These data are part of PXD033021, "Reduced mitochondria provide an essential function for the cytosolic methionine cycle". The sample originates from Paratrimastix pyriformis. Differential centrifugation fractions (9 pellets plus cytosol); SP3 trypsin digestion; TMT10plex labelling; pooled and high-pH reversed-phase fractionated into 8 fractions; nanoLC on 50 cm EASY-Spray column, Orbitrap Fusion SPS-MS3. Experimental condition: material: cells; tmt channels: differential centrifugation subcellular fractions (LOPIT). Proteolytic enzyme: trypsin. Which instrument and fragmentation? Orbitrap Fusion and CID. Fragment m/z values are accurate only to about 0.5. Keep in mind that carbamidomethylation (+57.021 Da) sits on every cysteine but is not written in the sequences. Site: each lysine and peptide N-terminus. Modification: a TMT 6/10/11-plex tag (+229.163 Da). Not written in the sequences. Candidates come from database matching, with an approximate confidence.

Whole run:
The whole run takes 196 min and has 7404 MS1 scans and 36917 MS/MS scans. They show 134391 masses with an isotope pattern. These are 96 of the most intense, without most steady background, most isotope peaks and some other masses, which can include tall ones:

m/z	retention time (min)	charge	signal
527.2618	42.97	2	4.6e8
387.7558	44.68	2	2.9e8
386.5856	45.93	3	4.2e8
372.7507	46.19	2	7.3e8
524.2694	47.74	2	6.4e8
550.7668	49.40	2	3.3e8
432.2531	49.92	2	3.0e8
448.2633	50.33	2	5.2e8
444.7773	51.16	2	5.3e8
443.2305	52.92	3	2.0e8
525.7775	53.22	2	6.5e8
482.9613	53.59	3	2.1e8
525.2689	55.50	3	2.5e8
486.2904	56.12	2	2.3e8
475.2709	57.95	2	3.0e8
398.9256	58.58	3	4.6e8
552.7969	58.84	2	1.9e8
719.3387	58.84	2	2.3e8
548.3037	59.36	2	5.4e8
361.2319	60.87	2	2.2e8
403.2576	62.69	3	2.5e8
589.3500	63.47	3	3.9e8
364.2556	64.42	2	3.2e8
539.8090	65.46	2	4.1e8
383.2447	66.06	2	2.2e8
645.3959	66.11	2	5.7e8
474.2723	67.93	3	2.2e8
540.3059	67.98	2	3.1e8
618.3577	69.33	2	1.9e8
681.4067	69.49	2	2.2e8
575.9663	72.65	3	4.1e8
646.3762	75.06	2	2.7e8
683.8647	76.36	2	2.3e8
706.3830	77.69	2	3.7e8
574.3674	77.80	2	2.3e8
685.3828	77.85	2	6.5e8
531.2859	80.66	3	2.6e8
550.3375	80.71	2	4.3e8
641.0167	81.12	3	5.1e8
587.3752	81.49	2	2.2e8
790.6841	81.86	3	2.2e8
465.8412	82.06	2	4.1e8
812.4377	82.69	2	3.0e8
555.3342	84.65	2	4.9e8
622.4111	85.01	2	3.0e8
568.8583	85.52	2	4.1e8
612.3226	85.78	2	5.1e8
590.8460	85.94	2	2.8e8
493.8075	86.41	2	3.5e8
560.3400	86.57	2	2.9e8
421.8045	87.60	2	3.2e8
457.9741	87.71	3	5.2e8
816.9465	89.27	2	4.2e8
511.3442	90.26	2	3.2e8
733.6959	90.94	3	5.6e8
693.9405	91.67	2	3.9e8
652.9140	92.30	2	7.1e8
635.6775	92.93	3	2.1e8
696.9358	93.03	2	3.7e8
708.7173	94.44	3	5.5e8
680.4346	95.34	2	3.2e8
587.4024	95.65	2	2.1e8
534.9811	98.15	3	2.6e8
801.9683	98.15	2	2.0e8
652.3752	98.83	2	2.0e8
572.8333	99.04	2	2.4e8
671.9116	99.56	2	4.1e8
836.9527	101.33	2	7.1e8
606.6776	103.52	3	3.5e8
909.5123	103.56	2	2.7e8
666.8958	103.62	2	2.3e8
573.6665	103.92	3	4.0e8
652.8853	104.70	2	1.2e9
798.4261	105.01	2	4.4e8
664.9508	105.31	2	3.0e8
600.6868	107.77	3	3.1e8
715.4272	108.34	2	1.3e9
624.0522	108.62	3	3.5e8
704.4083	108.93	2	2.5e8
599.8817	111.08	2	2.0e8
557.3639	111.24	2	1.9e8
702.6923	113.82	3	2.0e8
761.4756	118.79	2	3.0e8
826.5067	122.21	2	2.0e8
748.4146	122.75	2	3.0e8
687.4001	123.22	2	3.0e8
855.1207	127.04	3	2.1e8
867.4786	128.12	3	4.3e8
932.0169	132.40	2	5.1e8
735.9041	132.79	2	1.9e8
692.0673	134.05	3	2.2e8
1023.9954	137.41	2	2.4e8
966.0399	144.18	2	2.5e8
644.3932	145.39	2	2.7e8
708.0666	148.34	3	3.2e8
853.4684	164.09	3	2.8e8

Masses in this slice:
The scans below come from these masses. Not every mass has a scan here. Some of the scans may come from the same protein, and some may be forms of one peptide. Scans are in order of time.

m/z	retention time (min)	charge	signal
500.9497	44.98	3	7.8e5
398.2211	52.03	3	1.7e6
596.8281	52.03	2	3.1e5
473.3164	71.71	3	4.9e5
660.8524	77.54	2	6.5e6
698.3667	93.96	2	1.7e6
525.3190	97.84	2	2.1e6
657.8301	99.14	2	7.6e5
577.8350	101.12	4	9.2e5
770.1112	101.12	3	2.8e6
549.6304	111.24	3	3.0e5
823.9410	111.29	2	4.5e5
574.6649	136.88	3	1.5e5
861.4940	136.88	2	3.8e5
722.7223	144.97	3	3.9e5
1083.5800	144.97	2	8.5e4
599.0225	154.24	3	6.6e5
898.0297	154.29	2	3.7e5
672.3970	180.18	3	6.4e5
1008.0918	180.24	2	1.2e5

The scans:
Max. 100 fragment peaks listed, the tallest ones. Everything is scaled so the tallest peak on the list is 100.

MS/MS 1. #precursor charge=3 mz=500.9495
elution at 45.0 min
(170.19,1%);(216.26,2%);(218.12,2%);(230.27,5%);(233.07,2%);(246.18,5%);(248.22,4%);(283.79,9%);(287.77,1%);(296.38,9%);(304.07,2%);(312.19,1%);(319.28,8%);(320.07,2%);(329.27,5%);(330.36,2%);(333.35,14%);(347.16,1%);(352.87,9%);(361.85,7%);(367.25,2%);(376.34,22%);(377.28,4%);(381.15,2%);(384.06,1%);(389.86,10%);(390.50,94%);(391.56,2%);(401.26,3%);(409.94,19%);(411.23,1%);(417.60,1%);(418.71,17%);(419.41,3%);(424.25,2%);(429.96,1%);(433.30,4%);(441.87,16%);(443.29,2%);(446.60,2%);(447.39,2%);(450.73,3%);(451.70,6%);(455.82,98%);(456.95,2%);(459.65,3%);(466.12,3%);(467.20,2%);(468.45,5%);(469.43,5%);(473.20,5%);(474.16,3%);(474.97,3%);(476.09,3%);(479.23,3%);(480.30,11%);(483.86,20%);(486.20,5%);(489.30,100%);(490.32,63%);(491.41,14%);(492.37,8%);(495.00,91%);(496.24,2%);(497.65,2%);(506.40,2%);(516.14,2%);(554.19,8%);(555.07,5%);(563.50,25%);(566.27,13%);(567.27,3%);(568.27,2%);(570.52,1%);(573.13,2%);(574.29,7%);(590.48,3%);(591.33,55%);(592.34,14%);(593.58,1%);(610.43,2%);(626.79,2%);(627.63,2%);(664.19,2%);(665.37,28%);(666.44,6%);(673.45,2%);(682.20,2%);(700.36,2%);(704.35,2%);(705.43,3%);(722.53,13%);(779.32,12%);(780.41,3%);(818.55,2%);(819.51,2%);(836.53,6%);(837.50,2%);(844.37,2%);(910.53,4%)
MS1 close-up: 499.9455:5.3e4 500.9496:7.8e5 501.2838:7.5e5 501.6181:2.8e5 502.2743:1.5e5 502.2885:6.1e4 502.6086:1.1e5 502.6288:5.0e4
Call: HGAAVNMTNK
Confidence: 0.99
From: Ankyrin repeat (PAPYR_7737, A0ABQ8UHX5)
Annotation:
- 376.34: y1
- 591.33: y3
- 296.38: y3++
- 722.53: y4
- 836.53: y5
- 418.71: y5++
- 468.45: y6++
- 367.25: b1
- 566.27: b4
- 283.79: b4++
- 665.37: b5
- 333.35: b5++
- 779.32: b6
- 390.50: b6++
- 910.53: b7
- 455.82: b7++
- 506.40: b8++
- 563.50: b9++
- 574.29: y3-NH3
- 704.35: y4-H2O
- 409.94: y5-H2O++
- 377.28: y1 isotope
- 567.27: b4 isotope
- 592.34: y3 isotope
- 666.44: b5 isotope
- 780.41: b6 isotope
- 837.50: y5 isotope

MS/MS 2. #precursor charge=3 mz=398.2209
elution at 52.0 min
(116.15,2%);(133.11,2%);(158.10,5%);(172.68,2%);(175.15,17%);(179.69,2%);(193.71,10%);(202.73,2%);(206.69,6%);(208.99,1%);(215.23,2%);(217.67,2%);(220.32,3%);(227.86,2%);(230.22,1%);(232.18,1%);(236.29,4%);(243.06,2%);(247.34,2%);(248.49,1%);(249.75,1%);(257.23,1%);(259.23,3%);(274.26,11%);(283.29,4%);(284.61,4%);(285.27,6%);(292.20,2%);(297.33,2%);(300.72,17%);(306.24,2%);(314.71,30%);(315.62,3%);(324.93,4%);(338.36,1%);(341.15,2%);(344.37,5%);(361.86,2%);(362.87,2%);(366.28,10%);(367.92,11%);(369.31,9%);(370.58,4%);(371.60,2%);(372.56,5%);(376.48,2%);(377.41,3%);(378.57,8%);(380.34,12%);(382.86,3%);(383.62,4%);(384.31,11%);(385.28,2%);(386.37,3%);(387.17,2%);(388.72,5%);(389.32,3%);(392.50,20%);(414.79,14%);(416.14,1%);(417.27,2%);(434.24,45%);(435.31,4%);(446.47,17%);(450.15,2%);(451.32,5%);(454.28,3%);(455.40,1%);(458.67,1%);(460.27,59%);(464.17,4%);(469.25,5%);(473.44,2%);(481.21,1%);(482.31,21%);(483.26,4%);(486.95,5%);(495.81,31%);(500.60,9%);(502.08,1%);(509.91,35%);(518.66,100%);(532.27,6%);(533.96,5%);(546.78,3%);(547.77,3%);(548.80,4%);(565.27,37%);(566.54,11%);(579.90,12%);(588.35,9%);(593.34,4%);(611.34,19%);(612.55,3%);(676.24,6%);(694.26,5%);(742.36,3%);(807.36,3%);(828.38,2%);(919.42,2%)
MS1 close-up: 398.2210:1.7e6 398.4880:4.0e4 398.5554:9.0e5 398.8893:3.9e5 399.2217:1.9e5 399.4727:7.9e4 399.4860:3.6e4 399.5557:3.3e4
Call: RLEMCVR
Confidence: 0.99
From: Inositol 5-phosphatase 1 (PAPYR_5966, A0ABQ8UG99)
Annotation:
- 175.15: y1
- 274.26: y2
- 434.24: y3
- 565.27: y4
- 283.29: y4++
- 694.26: y5
- 807.36: y6
- 386.37: b1
- 193.71: b1++
- 314.71: b3++
- 380.34: b4++
- 460.27: b5++
- 509.91: b6++
- 482.31: b2-NH3
- 611.34: b3-NH3
- 392.50: prec-H2O+++
- 435.31: y3 isotope
- 483.26: b2-NH3 isotope

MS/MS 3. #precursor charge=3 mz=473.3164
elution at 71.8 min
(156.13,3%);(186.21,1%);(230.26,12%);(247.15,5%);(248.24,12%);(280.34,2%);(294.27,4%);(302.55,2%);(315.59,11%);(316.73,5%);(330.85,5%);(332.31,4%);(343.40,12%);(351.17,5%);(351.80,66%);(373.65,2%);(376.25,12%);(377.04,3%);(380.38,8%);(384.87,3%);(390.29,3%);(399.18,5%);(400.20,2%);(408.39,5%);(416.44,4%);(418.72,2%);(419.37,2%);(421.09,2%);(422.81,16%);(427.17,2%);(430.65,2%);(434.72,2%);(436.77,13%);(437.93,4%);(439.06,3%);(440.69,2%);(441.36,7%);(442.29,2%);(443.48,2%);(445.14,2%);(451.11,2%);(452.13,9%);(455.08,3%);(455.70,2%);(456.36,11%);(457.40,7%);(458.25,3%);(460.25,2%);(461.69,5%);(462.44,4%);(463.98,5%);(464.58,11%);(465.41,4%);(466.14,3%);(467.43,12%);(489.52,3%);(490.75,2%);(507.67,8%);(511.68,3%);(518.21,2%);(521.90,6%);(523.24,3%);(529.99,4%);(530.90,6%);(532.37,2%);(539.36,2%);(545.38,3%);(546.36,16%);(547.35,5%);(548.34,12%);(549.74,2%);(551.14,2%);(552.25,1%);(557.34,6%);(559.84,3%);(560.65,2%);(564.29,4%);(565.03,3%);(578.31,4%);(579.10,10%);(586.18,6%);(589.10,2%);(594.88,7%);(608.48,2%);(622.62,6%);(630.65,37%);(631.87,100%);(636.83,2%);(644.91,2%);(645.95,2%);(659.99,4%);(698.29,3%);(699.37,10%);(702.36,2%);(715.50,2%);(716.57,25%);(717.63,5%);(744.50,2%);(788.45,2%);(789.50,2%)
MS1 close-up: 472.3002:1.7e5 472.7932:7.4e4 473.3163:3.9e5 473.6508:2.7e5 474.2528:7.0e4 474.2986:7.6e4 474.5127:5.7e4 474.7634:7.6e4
Call: KDGLGLK
Confidence: 0.70
Alternative assignments: something else, 0.30
From: Eukaryotic translation initiation factor 5 (PAPYR_3947, A0ABQ8UN48), if the peptide is right
Annotation:
- 376.25: y1
- 546.36: y3
- 716.57: y5
- 351.80: b2++
- 380.38: b3++
- 436.77: b4++
- 699.37: y5-NH3
- 456.36: b5-H2O++
- 467.43: prec-H2O+++
- 547.35: y3 isotope
- 717.63: y5 isotope

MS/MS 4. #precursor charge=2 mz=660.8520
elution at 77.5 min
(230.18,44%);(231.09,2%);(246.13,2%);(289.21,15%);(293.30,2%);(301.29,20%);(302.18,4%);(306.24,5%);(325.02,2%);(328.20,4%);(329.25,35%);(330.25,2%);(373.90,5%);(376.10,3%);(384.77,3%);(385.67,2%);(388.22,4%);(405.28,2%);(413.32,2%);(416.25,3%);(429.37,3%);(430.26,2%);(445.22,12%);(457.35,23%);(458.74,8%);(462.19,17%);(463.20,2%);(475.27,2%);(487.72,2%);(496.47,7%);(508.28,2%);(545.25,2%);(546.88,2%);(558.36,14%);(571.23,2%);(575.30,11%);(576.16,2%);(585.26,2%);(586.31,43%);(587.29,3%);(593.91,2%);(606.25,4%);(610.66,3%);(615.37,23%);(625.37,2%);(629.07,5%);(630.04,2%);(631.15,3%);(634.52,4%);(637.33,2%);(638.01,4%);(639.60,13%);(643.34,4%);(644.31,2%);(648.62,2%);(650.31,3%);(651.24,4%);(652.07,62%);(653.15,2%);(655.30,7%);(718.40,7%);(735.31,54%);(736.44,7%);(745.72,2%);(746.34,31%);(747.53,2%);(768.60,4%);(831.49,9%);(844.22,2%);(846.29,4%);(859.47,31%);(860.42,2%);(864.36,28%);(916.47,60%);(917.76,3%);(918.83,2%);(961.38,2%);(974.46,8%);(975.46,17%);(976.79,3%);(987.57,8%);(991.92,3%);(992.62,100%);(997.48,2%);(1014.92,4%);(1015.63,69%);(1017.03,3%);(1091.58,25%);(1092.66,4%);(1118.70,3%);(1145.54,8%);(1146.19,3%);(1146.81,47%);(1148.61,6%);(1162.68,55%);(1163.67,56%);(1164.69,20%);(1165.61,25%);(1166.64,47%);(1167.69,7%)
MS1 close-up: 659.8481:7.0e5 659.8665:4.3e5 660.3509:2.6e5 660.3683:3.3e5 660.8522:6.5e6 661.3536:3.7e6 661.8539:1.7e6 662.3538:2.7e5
Call: VQECIGVMR
Confidence: 0.99
From: Inositol 5-phosphatase 1 (PAPYR_5966, A0ABQ8UG99)
Annotation:
- 306.24: y2
- 405.28: y3
- 462.19: y4
- 575.30: y5
- 735.31: y6
- 864.36: y7
- 992.62: y8
- 329.25: b1
- 457.35: b2
- 586.31: b3
- 746.34: b4
- 859.47: b5
- 916.47: b6
- 1015.63: b7
- 289.21: y2-NH3
- 388.22: y3-NH3
- 445.22: y4-NH3
- 974.46: y8-H2O
- 975.46: y8-NH3
- 301.29: a1
- 429.37: a2
- 558.36: a3
- 831.49: a5
- 987.57: a7
- 652.07: prec-H2O++
- 463.20: y4 isotope
- 576.16: y5 isotope
- 587.29: b3 isotope
- 736.44: y6 isotope
- 747.53: b4 isotope
- 860.42: b5 isotope

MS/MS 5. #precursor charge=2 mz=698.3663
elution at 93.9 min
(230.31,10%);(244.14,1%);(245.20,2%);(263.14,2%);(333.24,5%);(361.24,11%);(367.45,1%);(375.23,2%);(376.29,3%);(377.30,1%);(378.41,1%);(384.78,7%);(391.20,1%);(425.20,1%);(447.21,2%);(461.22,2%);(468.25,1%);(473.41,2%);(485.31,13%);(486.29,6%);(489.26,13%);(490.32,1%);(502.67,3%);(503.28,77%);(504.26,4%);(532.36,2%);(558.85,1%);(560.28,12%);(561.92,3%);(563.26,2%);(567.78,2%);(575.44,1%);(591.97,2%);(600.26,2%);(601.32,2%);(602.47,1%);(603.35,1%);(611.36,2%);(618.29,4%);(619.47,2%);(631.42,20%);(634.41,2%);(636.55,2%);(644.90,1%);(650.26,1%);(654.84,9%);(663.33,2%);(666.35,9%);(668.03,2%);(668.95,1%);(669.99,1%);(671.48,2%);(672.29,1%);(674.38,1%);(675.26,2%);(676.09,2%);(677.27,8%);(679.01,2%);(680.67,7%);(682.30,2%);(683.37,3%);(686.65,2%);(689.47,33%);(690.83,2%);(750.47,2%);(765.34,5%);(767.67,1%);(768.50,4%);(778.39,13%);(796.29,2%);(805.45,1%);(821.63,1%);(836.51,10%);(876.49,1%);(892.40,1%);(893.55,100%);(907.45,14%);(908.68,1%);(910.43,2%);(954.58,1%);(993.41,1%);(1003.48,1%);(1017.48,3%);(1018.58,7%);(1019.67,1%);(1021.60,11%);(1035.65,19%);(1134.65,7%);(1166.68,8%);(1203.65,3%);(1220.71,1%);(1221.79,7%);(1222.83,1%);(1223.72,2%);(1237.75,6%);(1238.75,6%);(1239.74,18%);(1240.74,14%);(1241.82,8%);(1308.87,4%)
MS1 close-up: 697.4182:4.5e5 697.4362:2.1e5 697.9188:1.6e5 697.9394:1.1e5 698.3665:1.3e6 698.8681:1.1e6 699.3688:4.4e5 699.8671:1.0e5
Call: MQAAFDQLSR
Confidence: 0.99
From: Eukaryotic translation initiation factor 5 (PAPYR_3947, A0ABQ8UN48)
Annotation:
- 503.28: y4
- 618.29: y5
- 765.34: y6
- 836.51: y7
- 907.45: y8
- 1035.65: y9
- 361.24: b1
- 489.26: b2
- 560.28: b3
- 631.42: b4
- 778.39: b5
- 893.55: b6
- 1021.60: b7
- 1134.65: b8
- 1221.79: b9
- 485.31: y4-H2O
- 600.26: y5-H2O
- 1017.48: y9-H2O
- 1018.58: y9-NH3
- 1203.65: b9-H2O
- 333.24: a1
- 461.22: a2
- 532.36: a3
- 750.47: a5
- 689.47: prec-H2O++
- 490.32: b2 isotope
- 504.26: y4 isotope
- 619.47: y5 isotope
- 1019.67: y9-NH3 isotope
- 1222.83: b9 isotope

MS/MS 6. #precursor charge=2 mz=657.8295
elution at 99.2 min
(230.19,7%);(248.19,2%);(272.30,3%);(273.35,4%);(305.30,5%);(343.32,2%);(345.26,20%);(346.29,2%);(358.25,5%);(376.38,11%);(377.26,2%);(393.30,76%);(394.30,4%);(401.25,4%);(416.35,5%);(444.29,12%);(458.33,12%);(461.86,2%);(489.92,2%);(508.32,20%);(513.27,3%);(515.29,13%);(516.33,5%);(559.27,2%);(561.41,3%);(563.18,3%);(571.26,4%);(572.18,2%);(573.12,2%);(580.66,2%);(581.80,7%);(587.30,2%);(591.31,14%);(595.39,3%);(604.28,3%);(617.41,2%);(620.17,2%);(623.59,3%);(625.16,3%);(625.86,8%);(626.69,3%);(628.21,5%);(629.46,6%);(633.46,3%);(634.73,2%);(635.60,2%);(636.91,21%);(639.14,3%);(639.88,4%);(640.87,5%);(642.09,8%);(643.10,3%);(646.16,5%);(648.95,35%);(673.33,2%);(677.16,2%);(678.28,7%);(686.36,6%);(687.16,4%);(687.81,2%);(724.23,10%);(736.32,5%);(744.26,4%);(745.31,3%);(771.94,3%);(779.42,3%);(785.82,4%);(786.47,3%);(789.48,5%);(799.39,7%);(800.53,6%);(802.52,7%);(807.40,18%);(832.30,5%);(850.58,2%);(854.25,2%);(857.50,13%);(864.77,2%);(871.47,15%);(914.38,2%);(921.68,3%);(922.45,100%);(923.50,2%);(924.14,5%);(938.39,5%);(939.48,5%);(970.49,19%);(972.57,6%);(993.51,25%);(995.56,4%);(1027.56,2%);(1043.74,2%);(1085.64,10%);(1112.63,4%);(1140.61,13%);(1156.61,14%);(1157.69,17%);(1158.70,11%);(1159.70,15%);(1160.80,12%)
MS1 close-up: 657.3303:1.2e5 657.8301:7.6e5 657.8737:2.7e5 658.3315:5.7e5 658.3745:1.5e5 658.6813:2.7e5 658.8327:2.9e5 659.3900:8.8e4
Call: DVFSEDAFR
Confidence: 0.99
From: Inositol 5-phosphatase 1 (PAPYR_5966, A0ABQ8UG99)
Annotation:
- 393.30: y3
- 508.32: y4
- 724.23: y6
- 871.47: y7
- 970.49: y8
- 345.26: b1
- 444.29: b2
- 591.31: b3
- 807.40: b5
- 922.45: b6
- 993.51: b7
- 1140.61: b8
- 789.48: b5-H2O
- 416.35: a2
- 779.42: a5
- 648.95: prec-H2O++
- 394.30: y3 isotope
- 923.50: b6 isotope

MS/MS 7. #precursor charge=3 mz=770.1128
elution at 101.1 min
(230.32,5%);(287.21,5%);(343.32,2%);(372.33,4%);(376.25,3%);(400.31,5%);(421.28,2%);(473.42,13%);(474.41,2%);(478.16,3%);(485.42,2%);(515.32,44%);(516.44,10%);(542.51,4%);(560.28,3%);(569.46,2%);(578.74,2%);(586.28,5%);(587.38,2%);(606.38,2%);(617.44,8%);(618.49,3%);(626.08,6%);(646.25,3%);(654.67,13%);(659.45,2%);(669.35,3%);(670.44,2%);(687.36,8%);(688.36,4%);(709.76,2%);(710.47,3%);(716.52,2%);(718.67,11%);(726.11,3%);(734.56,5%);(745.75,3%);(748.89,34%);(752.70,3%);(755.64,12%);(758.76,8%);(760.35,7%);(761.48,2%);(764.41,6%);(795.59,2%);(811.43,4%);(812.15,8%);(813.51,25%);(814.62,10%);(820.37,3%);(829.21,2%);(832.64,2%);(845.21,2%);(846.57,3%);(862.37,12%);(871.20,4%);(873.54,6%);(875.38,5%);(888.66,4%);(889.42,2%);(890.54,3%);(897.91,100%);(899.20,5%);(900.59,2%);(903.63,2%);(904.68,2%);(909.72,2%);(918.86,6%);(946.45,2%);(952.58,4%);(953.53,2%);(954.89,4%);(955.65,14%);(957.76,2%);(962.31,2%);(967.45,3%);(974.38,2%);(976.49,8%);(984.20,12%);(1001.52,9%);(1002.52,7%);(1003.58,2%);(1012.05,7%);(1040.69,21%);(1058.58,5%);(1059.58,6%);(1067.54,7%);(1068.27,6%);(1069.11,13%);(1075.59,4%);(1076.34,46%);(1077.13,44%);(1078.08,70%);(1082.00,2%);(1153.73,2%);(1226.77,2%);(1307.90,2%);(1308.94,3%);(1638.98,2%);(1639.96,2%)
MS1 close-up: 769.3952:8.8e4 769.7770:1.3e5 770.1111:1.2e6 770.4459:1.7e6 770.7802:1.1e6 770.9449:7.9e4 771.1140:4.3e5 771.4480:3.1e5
Call: GIDATWQGPALRPVGSPK
Confidence: 0.99
From: Cytidine deaminase (PAPYR_1093, A0ABQ8UWF9)
Annotation:
- 376.25: y1
- 473.42: y2
- 560.28: y3
- 617.44: y4
- 716.52: y5
- 813.51: y6
- 485.42: y7++
- 1153.73: y9
- 626.08: y10++
- 1307.90: y11
- 654.67: y11++
- 718.67: y12++
- 811.43: y13++
- 862.37: y14++
- 897.91: y15++
- 287.21: b1
- 400.31: b2
- 515.32: b3
- 586.28: b4
- 687.36: b5
- 873.54: b6
- 1001.52: b7
- 1058.58: b8
- 748.89: b12++
- 846.57: b14++
- 952.58: y7-NH3
- 669.35: b5-H2O
- 1040.69: b8-H2O
- 372.33: a2
- 659.45: a5
- 474.41: y2 isotope
- 516.44: b3 isotope
- 587.38: b4 isotope
- 618.49: y4 isotope
- 670.44: b5-H2O isotope
- 688.36: b5 isotope
- 814.62: y6 isotope
- 953.53: y7-NH3 isotope
- 1002.52: b7 isotope

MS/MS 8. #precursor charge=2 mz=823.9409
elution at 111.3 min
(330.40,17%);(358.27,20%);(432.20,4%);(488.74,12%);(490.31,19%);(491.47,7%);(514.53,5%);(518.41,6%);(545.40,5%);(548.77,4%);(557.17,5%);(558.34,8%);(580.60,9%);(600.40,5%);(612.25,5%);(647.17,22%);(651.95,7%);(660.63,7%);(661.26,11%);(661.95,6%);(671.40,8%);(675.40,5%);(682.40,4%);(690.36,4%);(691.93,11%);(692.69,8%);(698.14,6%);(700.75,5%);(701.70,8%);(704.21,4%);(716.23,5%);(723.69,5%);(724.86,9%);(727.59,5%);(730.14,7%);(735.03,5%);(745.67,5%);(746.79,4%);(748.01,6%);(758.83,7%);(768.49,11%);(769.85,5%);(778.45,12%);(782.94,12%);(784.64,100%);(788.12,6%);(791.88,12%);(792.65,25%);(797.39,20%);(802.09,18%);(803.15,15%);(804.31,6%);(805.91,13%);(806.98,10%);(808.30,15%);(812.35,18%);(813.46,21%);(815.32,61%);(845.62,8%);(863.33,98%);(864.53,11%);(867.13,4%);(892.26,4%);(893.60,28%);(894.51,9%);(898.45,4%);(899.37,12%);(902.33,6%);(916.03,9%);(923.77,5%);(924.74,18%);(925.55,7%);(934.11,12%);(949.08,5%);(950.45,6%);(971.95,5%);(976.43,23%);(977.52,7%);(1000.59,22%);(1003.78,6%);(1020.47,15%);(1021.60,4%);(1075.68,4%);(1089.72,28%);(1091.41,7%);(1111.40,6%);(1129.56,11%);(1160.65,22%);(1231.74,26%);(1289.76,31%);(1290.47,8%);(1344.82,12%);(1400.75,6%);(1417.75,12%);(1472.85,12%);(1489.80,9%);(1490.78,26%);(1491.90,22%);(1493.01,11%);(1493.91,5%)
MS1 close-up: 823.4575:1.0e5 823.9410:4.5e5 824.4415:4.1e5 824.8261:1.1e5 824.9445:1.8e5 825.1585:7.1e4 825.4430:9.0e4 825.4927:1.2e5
Call: QCETDILAALQR
Confidence: 0.99
From: Eukaryotic translation initiation factor 5 (PAPYR_3947, A0ABQ8UN48)
Annotation:
- 558.34: y5
- 671.40: y6
- 784.64: y7
- 899.37: y8
- 1000.59: y9
- 1129.56: y10
- 1289.76: y11
- 358.27: b1
- 518.41: b2
- 647.17: b3
- 863.33: b5
- 976.43: b6
- 1089.72: b7
- 1160.65: b8
- 1231.74: b9
- 1344.82: b10
- 1472.85: b11
- 845.62: b5-H2O
- 330.40: a1
- 490.31: a2
- 815.32: prec-H2O++
- 977.52: b6 isotope

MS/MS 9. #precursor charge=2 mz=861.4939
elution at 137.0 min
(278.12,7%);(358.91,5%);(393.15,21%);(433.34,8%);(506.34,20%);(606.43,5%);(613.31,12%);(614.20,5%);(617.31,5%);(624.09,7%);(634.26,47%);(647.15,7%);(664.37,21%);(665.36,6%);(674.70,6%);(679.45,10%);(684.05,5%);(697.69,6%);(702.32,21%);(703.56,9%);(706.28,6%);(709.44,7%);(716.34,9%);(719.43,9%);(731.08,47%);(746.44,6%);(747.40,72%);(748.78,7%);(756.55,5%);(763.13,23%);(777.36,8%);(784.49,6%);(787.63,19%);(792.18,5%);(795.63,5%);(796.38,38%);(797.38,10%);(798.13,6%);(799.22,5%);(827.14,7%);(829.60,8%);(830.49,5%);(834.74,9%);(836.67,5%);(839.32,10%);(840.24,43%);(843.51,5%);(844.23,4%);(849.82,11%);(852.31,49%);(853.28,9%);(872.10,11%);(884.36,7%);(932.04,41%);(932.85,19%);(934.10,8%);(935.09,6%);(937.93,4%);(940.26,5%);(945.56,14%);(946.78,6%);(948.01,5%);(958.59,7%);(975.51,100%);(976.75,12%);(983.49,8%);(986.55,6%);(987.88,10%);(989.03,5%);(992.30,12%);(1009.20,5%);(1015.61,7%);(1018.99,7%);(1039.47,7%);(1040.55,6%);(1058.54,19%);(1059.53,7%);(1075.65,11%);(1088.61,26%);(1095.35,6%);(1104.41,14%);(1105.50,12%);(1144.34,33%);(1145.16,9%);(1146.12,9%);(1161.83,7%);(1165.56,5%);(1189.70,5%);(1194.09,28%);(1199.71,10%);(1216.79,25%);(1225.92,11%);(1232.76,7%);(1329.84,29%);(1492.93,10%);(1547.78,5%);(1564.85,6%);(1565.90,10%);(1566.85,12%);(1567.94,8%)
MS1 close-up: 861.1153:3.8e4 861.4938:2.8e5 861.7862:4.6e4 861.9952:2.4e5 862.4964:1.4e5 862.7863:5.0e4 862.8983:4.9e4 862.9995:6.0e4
Call: YLQLPTLPGSFTR
Confidence: 0.99
From: Uncharacterized protein (PAPYR_2931, A0ABQ8UPF3)
Annotation:
- 664.37: y6
- 777.36: y7
- 975.51: y9
- 1088.61: y10
- 1216.79: y11
- 1329.84: y12
- 393.15: b1
- 506.34: b2
- 634.26: b3
- 747.40: b4
- 945.56: b6
- 1058.54: b7
- 1547.78: b12
- 958.59: y9-NH3
- 1199.71: y11-NH3
- 617.31: b3-NH3
- 606.43: a3
- 719.43: a4
- 852.31: prec-H2O++
- 1059.53: b7 isotope

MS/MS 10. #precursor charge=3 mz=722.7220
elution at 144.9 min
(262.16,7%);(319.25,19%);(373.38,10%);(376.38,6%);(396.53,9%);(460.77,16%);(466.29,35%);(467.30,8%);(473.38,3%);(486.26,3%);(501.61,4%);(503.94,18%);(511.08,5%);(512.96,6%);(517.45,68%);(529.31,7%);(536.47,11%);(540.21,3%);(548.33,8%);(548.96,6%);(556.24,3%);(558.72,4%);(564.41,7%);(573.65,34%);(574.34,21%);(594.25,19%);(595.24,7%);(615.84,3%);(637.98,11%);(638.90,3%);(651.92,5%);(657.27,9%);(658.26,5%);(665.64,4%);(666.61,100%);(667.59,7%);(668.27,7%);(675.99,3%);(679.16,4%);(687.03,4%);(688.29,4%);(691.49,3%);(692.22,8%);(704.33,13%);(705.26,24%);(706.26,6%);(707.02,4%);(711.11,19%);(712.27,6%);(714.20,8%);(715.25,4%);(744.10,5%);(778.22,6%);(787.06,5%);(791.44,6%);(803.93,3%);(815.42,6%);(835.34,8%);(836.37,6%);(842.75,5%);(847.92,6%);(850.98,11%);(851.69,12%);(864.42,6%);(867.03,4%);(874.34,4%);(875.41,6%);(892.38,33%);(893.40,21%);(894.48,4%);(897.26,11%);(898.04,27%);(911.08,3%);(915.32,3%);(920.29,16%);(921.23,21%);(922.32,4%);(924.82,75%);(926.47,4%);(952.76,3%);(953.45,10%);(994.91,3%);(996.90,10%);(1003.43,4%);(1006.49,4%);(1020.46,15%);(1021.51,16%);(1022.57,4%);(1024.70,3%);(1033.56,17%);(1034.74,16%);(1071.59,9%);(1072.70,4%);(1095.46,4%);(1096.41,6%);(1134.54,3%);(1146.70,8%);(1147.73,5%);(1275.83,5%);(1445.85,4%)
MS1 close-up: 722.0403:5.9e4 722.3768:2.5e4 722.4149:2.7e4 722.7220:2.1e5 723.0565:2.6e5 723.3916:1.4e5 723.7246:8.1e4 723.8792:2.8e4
Call: NANYVEILQGLQQFGSR
Confidence: 0.99
From: Inositol 5-phosphatase 1 (PAPYR_5966, A0ABQ8UG99)
Annotation:
- 262.16: y2
- 319.25: y3
- 466.29: y4
- 594.25: y5
- 835.34: y7
- 892.38: y8
- 1020.46: y9
- 688.29: y12++
- 529.31: b3
- 692.22: b4
- 791.44: b5
- 920.29: b6
- 460.77: b6++
- 1033.56: b7
- 517.45: b7++
- 1146.70: b8
- 573.65: b8++
- 637.98: b9++
- 666.61: b10++
- 850.98: b13++
- 924.82: b14++
- 953.45: b15++
- 996.90: b16++
- 704.33: y6-H2O
- 705.26: y6-NH3
- 657.27: b10-H2O++
- 467.30: y4 isotope
- 595.24: y5 isotope
- 706.26: y6-NH3 isotope
- 836.37: y7 isotope
- 893.40: y8 isotope
- 1147.73: b8 isotope

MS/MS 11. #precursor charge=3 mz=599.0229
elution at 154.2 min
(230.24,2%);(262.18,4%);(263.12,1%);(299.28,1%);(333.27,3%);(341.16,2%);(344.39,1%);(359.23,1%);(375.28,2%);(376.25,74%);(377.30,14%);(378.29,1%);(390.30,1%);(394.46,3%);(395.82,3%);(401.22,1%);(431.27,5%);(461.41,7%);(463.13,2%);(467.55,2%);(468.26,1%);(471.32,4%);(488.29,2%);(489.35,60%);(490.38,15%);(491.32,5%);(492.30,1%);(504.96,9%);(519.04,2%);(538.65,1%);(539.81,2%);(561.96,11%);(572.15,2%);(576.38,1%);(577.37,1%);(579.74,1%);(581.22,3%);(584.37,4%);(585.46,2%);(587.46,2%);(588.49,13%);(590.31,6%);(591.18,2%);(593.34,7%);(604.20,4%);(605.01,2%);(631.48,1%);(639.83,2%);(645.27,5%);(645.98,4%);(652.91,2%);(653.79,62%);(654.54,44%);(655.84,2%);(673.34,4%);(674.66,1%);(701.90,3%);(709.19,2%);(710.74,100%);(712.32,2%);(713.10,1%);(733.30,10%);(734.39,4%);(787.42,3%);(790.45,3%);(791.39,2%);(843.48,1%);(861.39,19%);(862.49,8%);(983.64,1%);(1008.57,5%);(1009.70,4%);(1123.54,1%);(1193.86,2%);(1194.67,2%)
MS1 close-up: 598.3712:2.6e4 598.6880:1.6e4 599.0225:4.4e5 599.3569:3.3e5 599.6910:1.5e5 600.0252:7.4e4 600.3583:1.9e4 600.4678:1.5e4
Call: NFIEGAFNALLK
Confidence: 0.99
From: Importin subunit beta-2 (PAPYR_4614, A0ABQ8UJC2)
Annotation:
- 376.25: y1
- 489.35: y2
- 673.34: y4
- 787.42: y5
- 394.46: y5++
- 604.20: b3
- 733.30: b4
- 790.45: b5
- 861.39: b6
- 431.27: b6++
- 1008.57: b7
- 504.96: b7++
- 561.96: b8++
- 653.79: b10++
- 710.74: b11++
- 471.32: y2-H2O
- 584.37: y3-H2O
- 588.49: b9-H2O++
- 377.30: y1 isotope
- 490.38: y2 isotope
- 605.01: b3 isotope
- 734.39: b4 isotope
- 862.49: b6 isotope
- 1009.70: b7 isotope

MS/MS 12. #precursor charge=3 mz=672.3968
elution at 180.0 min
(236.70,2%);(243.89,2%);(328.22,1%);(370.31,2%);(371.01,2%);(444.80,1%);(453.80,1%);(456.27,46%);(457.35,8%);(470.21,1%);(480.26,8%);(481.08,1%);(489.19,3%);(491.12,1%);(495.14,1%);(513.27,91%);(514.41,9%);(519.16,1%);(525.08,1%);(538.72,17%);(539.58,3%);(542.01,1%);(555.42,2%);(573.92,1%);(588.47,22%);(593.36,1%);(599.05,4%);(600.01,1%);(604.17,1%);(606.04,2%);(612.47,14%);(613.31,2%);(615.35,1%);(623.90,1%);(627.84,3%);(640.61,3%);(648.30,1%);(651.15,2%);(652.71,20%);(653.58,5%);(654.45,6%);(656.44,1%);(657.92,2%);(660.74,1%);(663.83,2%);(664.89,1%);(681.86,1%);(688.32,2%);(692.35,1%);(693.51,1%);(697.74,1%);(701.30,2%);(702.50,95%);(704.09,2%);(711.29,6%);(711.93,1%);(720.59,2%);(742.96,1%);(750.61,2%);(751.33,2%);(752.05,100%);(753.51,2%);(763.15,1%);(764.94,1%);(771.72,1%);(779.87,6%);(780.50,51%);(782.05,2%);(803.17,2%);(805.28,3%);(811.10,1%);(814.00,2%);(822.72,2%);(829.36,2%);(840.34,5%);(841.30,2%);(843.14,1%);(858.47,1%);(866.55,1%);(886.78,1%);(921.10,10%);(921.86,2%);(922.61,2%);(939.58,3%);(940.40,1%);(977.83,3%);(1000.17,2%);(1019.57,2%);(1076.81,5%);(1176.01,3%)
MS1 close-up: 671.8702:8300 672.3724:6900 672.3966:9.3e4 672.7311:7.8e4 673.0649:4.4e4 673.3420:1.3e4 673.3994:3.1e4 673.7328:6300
Call: IYDALTAVVEVVGPAIR
Confidence: 0.99
From: Importin subunit beta-2 (PAPYR_4614, A0ABQ8UJC2)
Annotation:
- 456.27: y4
- 513.27: y5
- 612.47: y6
- 711.29: y7
- 840.34: y8
- 939.58: y9
- 555.42: y11++
- 805.28: b5
- 538.72: b8++
- 588.47: b9++
- 652.71: b10++
- 702.50: b11++
- 752.05: b12++
- 780.50: b13++
- 921.10: b16++
- 457.35: y4 isotope
- 514.41: y5 isotope
- 613.31: y6 isotope
- 841.30: y8 isotope
- 940.40: y9 isotope

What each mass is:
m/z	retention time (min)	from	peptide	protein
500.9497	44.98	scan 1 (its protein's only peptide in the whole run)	HGAAVNMTNK	Ankyrin repeat (A0ABQ8UHX5) (rests on one peptide)
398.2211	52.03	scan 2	RLEMCVR	Inositol 5-phosphatase 1 (A0ABQ8UG99)
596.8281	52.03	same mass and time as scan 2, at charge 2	RLEMCVR	Inositol 5-phosphatase 1 (A0ABQ8UG99)
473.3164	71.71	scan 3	KDGLGLK (uncertain)	Eukaryotic translation initiation factor 5 (A0ABQ8UN48), if the peptide is right
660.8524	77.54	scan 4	VQECIGVMR	Inositol 5-phosphatase 1 (A0ABQ8UG99)
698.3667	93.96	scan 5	MQAAFDQLSR	Eukaryotic translation initiation factor 5 (A0ABQ8UN48)
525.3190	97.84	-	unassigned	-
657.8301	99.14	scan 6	DVFSEDAFR	Inositol 5-phosphatase 1 (A0ABQ8UG99)
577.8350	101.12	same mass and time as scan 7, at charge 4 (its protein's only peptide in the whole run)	GIDATWQGPALRPVGSPK	Cytidine deaminase (A0ABQ8UWF9) (rests on one peptide)
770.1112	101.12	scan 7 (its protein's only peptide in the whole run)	GIDATWQGPALRPVGSPK	Cytidine deaminase (A0ABQ8UWF9) (rests on one peptide)
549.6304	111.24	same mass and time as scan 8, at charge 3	QCETDILAALQR	Eukaryotic translation initiation factor 5 (A0ABQ8UN48)
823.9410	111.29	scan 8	QCETDILAALQR	Eukaryotic translation initiation factor 5 (A0ABQ8UN48)
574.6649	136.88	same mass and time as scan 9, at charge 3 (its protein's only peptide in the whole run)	YLQLPTLPGSFTR	Uncharacterized protein (A0ABQ8UPF3) (rests on one peptide)
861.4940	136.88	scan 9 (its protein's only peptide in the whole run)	YLQLPTLPGSFTR	Uncharacterized protein (A0ABQ8UPF3) (rests on one peptide)
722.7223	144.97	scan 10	NANYVEILQGLQQFGSR	Inositol 5-phosphatase 1 (A0ABQ8UG99)
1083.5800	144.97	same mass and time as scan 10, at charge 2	NANYVEILQGLQQFGSR	Inositol 5-phosphatase 1 (A0ABQ8UG99)
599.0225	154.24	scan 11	NFIEGAFNALLK	Importin subunit beta-2 (A0ABQ8UJC2)
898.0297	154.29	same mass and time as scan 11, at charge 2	NFIEGAFNALLK	Importin subunit beta-2 (A0ABQ8UJC2)
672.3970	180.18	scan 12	IYDALTAVVEVVGPAIR	Importin subunit beta-2 (A0ABQ8UJC2)
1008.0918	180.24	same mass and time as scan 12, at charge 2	IYDALTAVVEVVGPAIR	Importin subunit beta-2 (A0ABQ8UJC2)

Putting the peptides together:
- Scans 2, 4, 6 and 10: 4 peptides of Inositol 5-phosphatase 1 (PAPYR_5966, A0ABQ8UG99). These scans cover residues 299-307, 319-327, 329-335 and 683-699 of its 803 residues.
- Scans 5 and 8: 2 peptides of Eukaryotic translation initiation factor 5 (PAPYR_3947, A0ABQ8UN48). These scans cover residues 902-913 and 915-924 of its 1515 residues. Scan 3 may belong here too.
- Scans 11 and 12: 2 peptides of Importin subunit beta-2 (PAPYR_4614, A0ABQ8UJC2). These scans cover residues 141-152 and 592-608 of its 957 residues.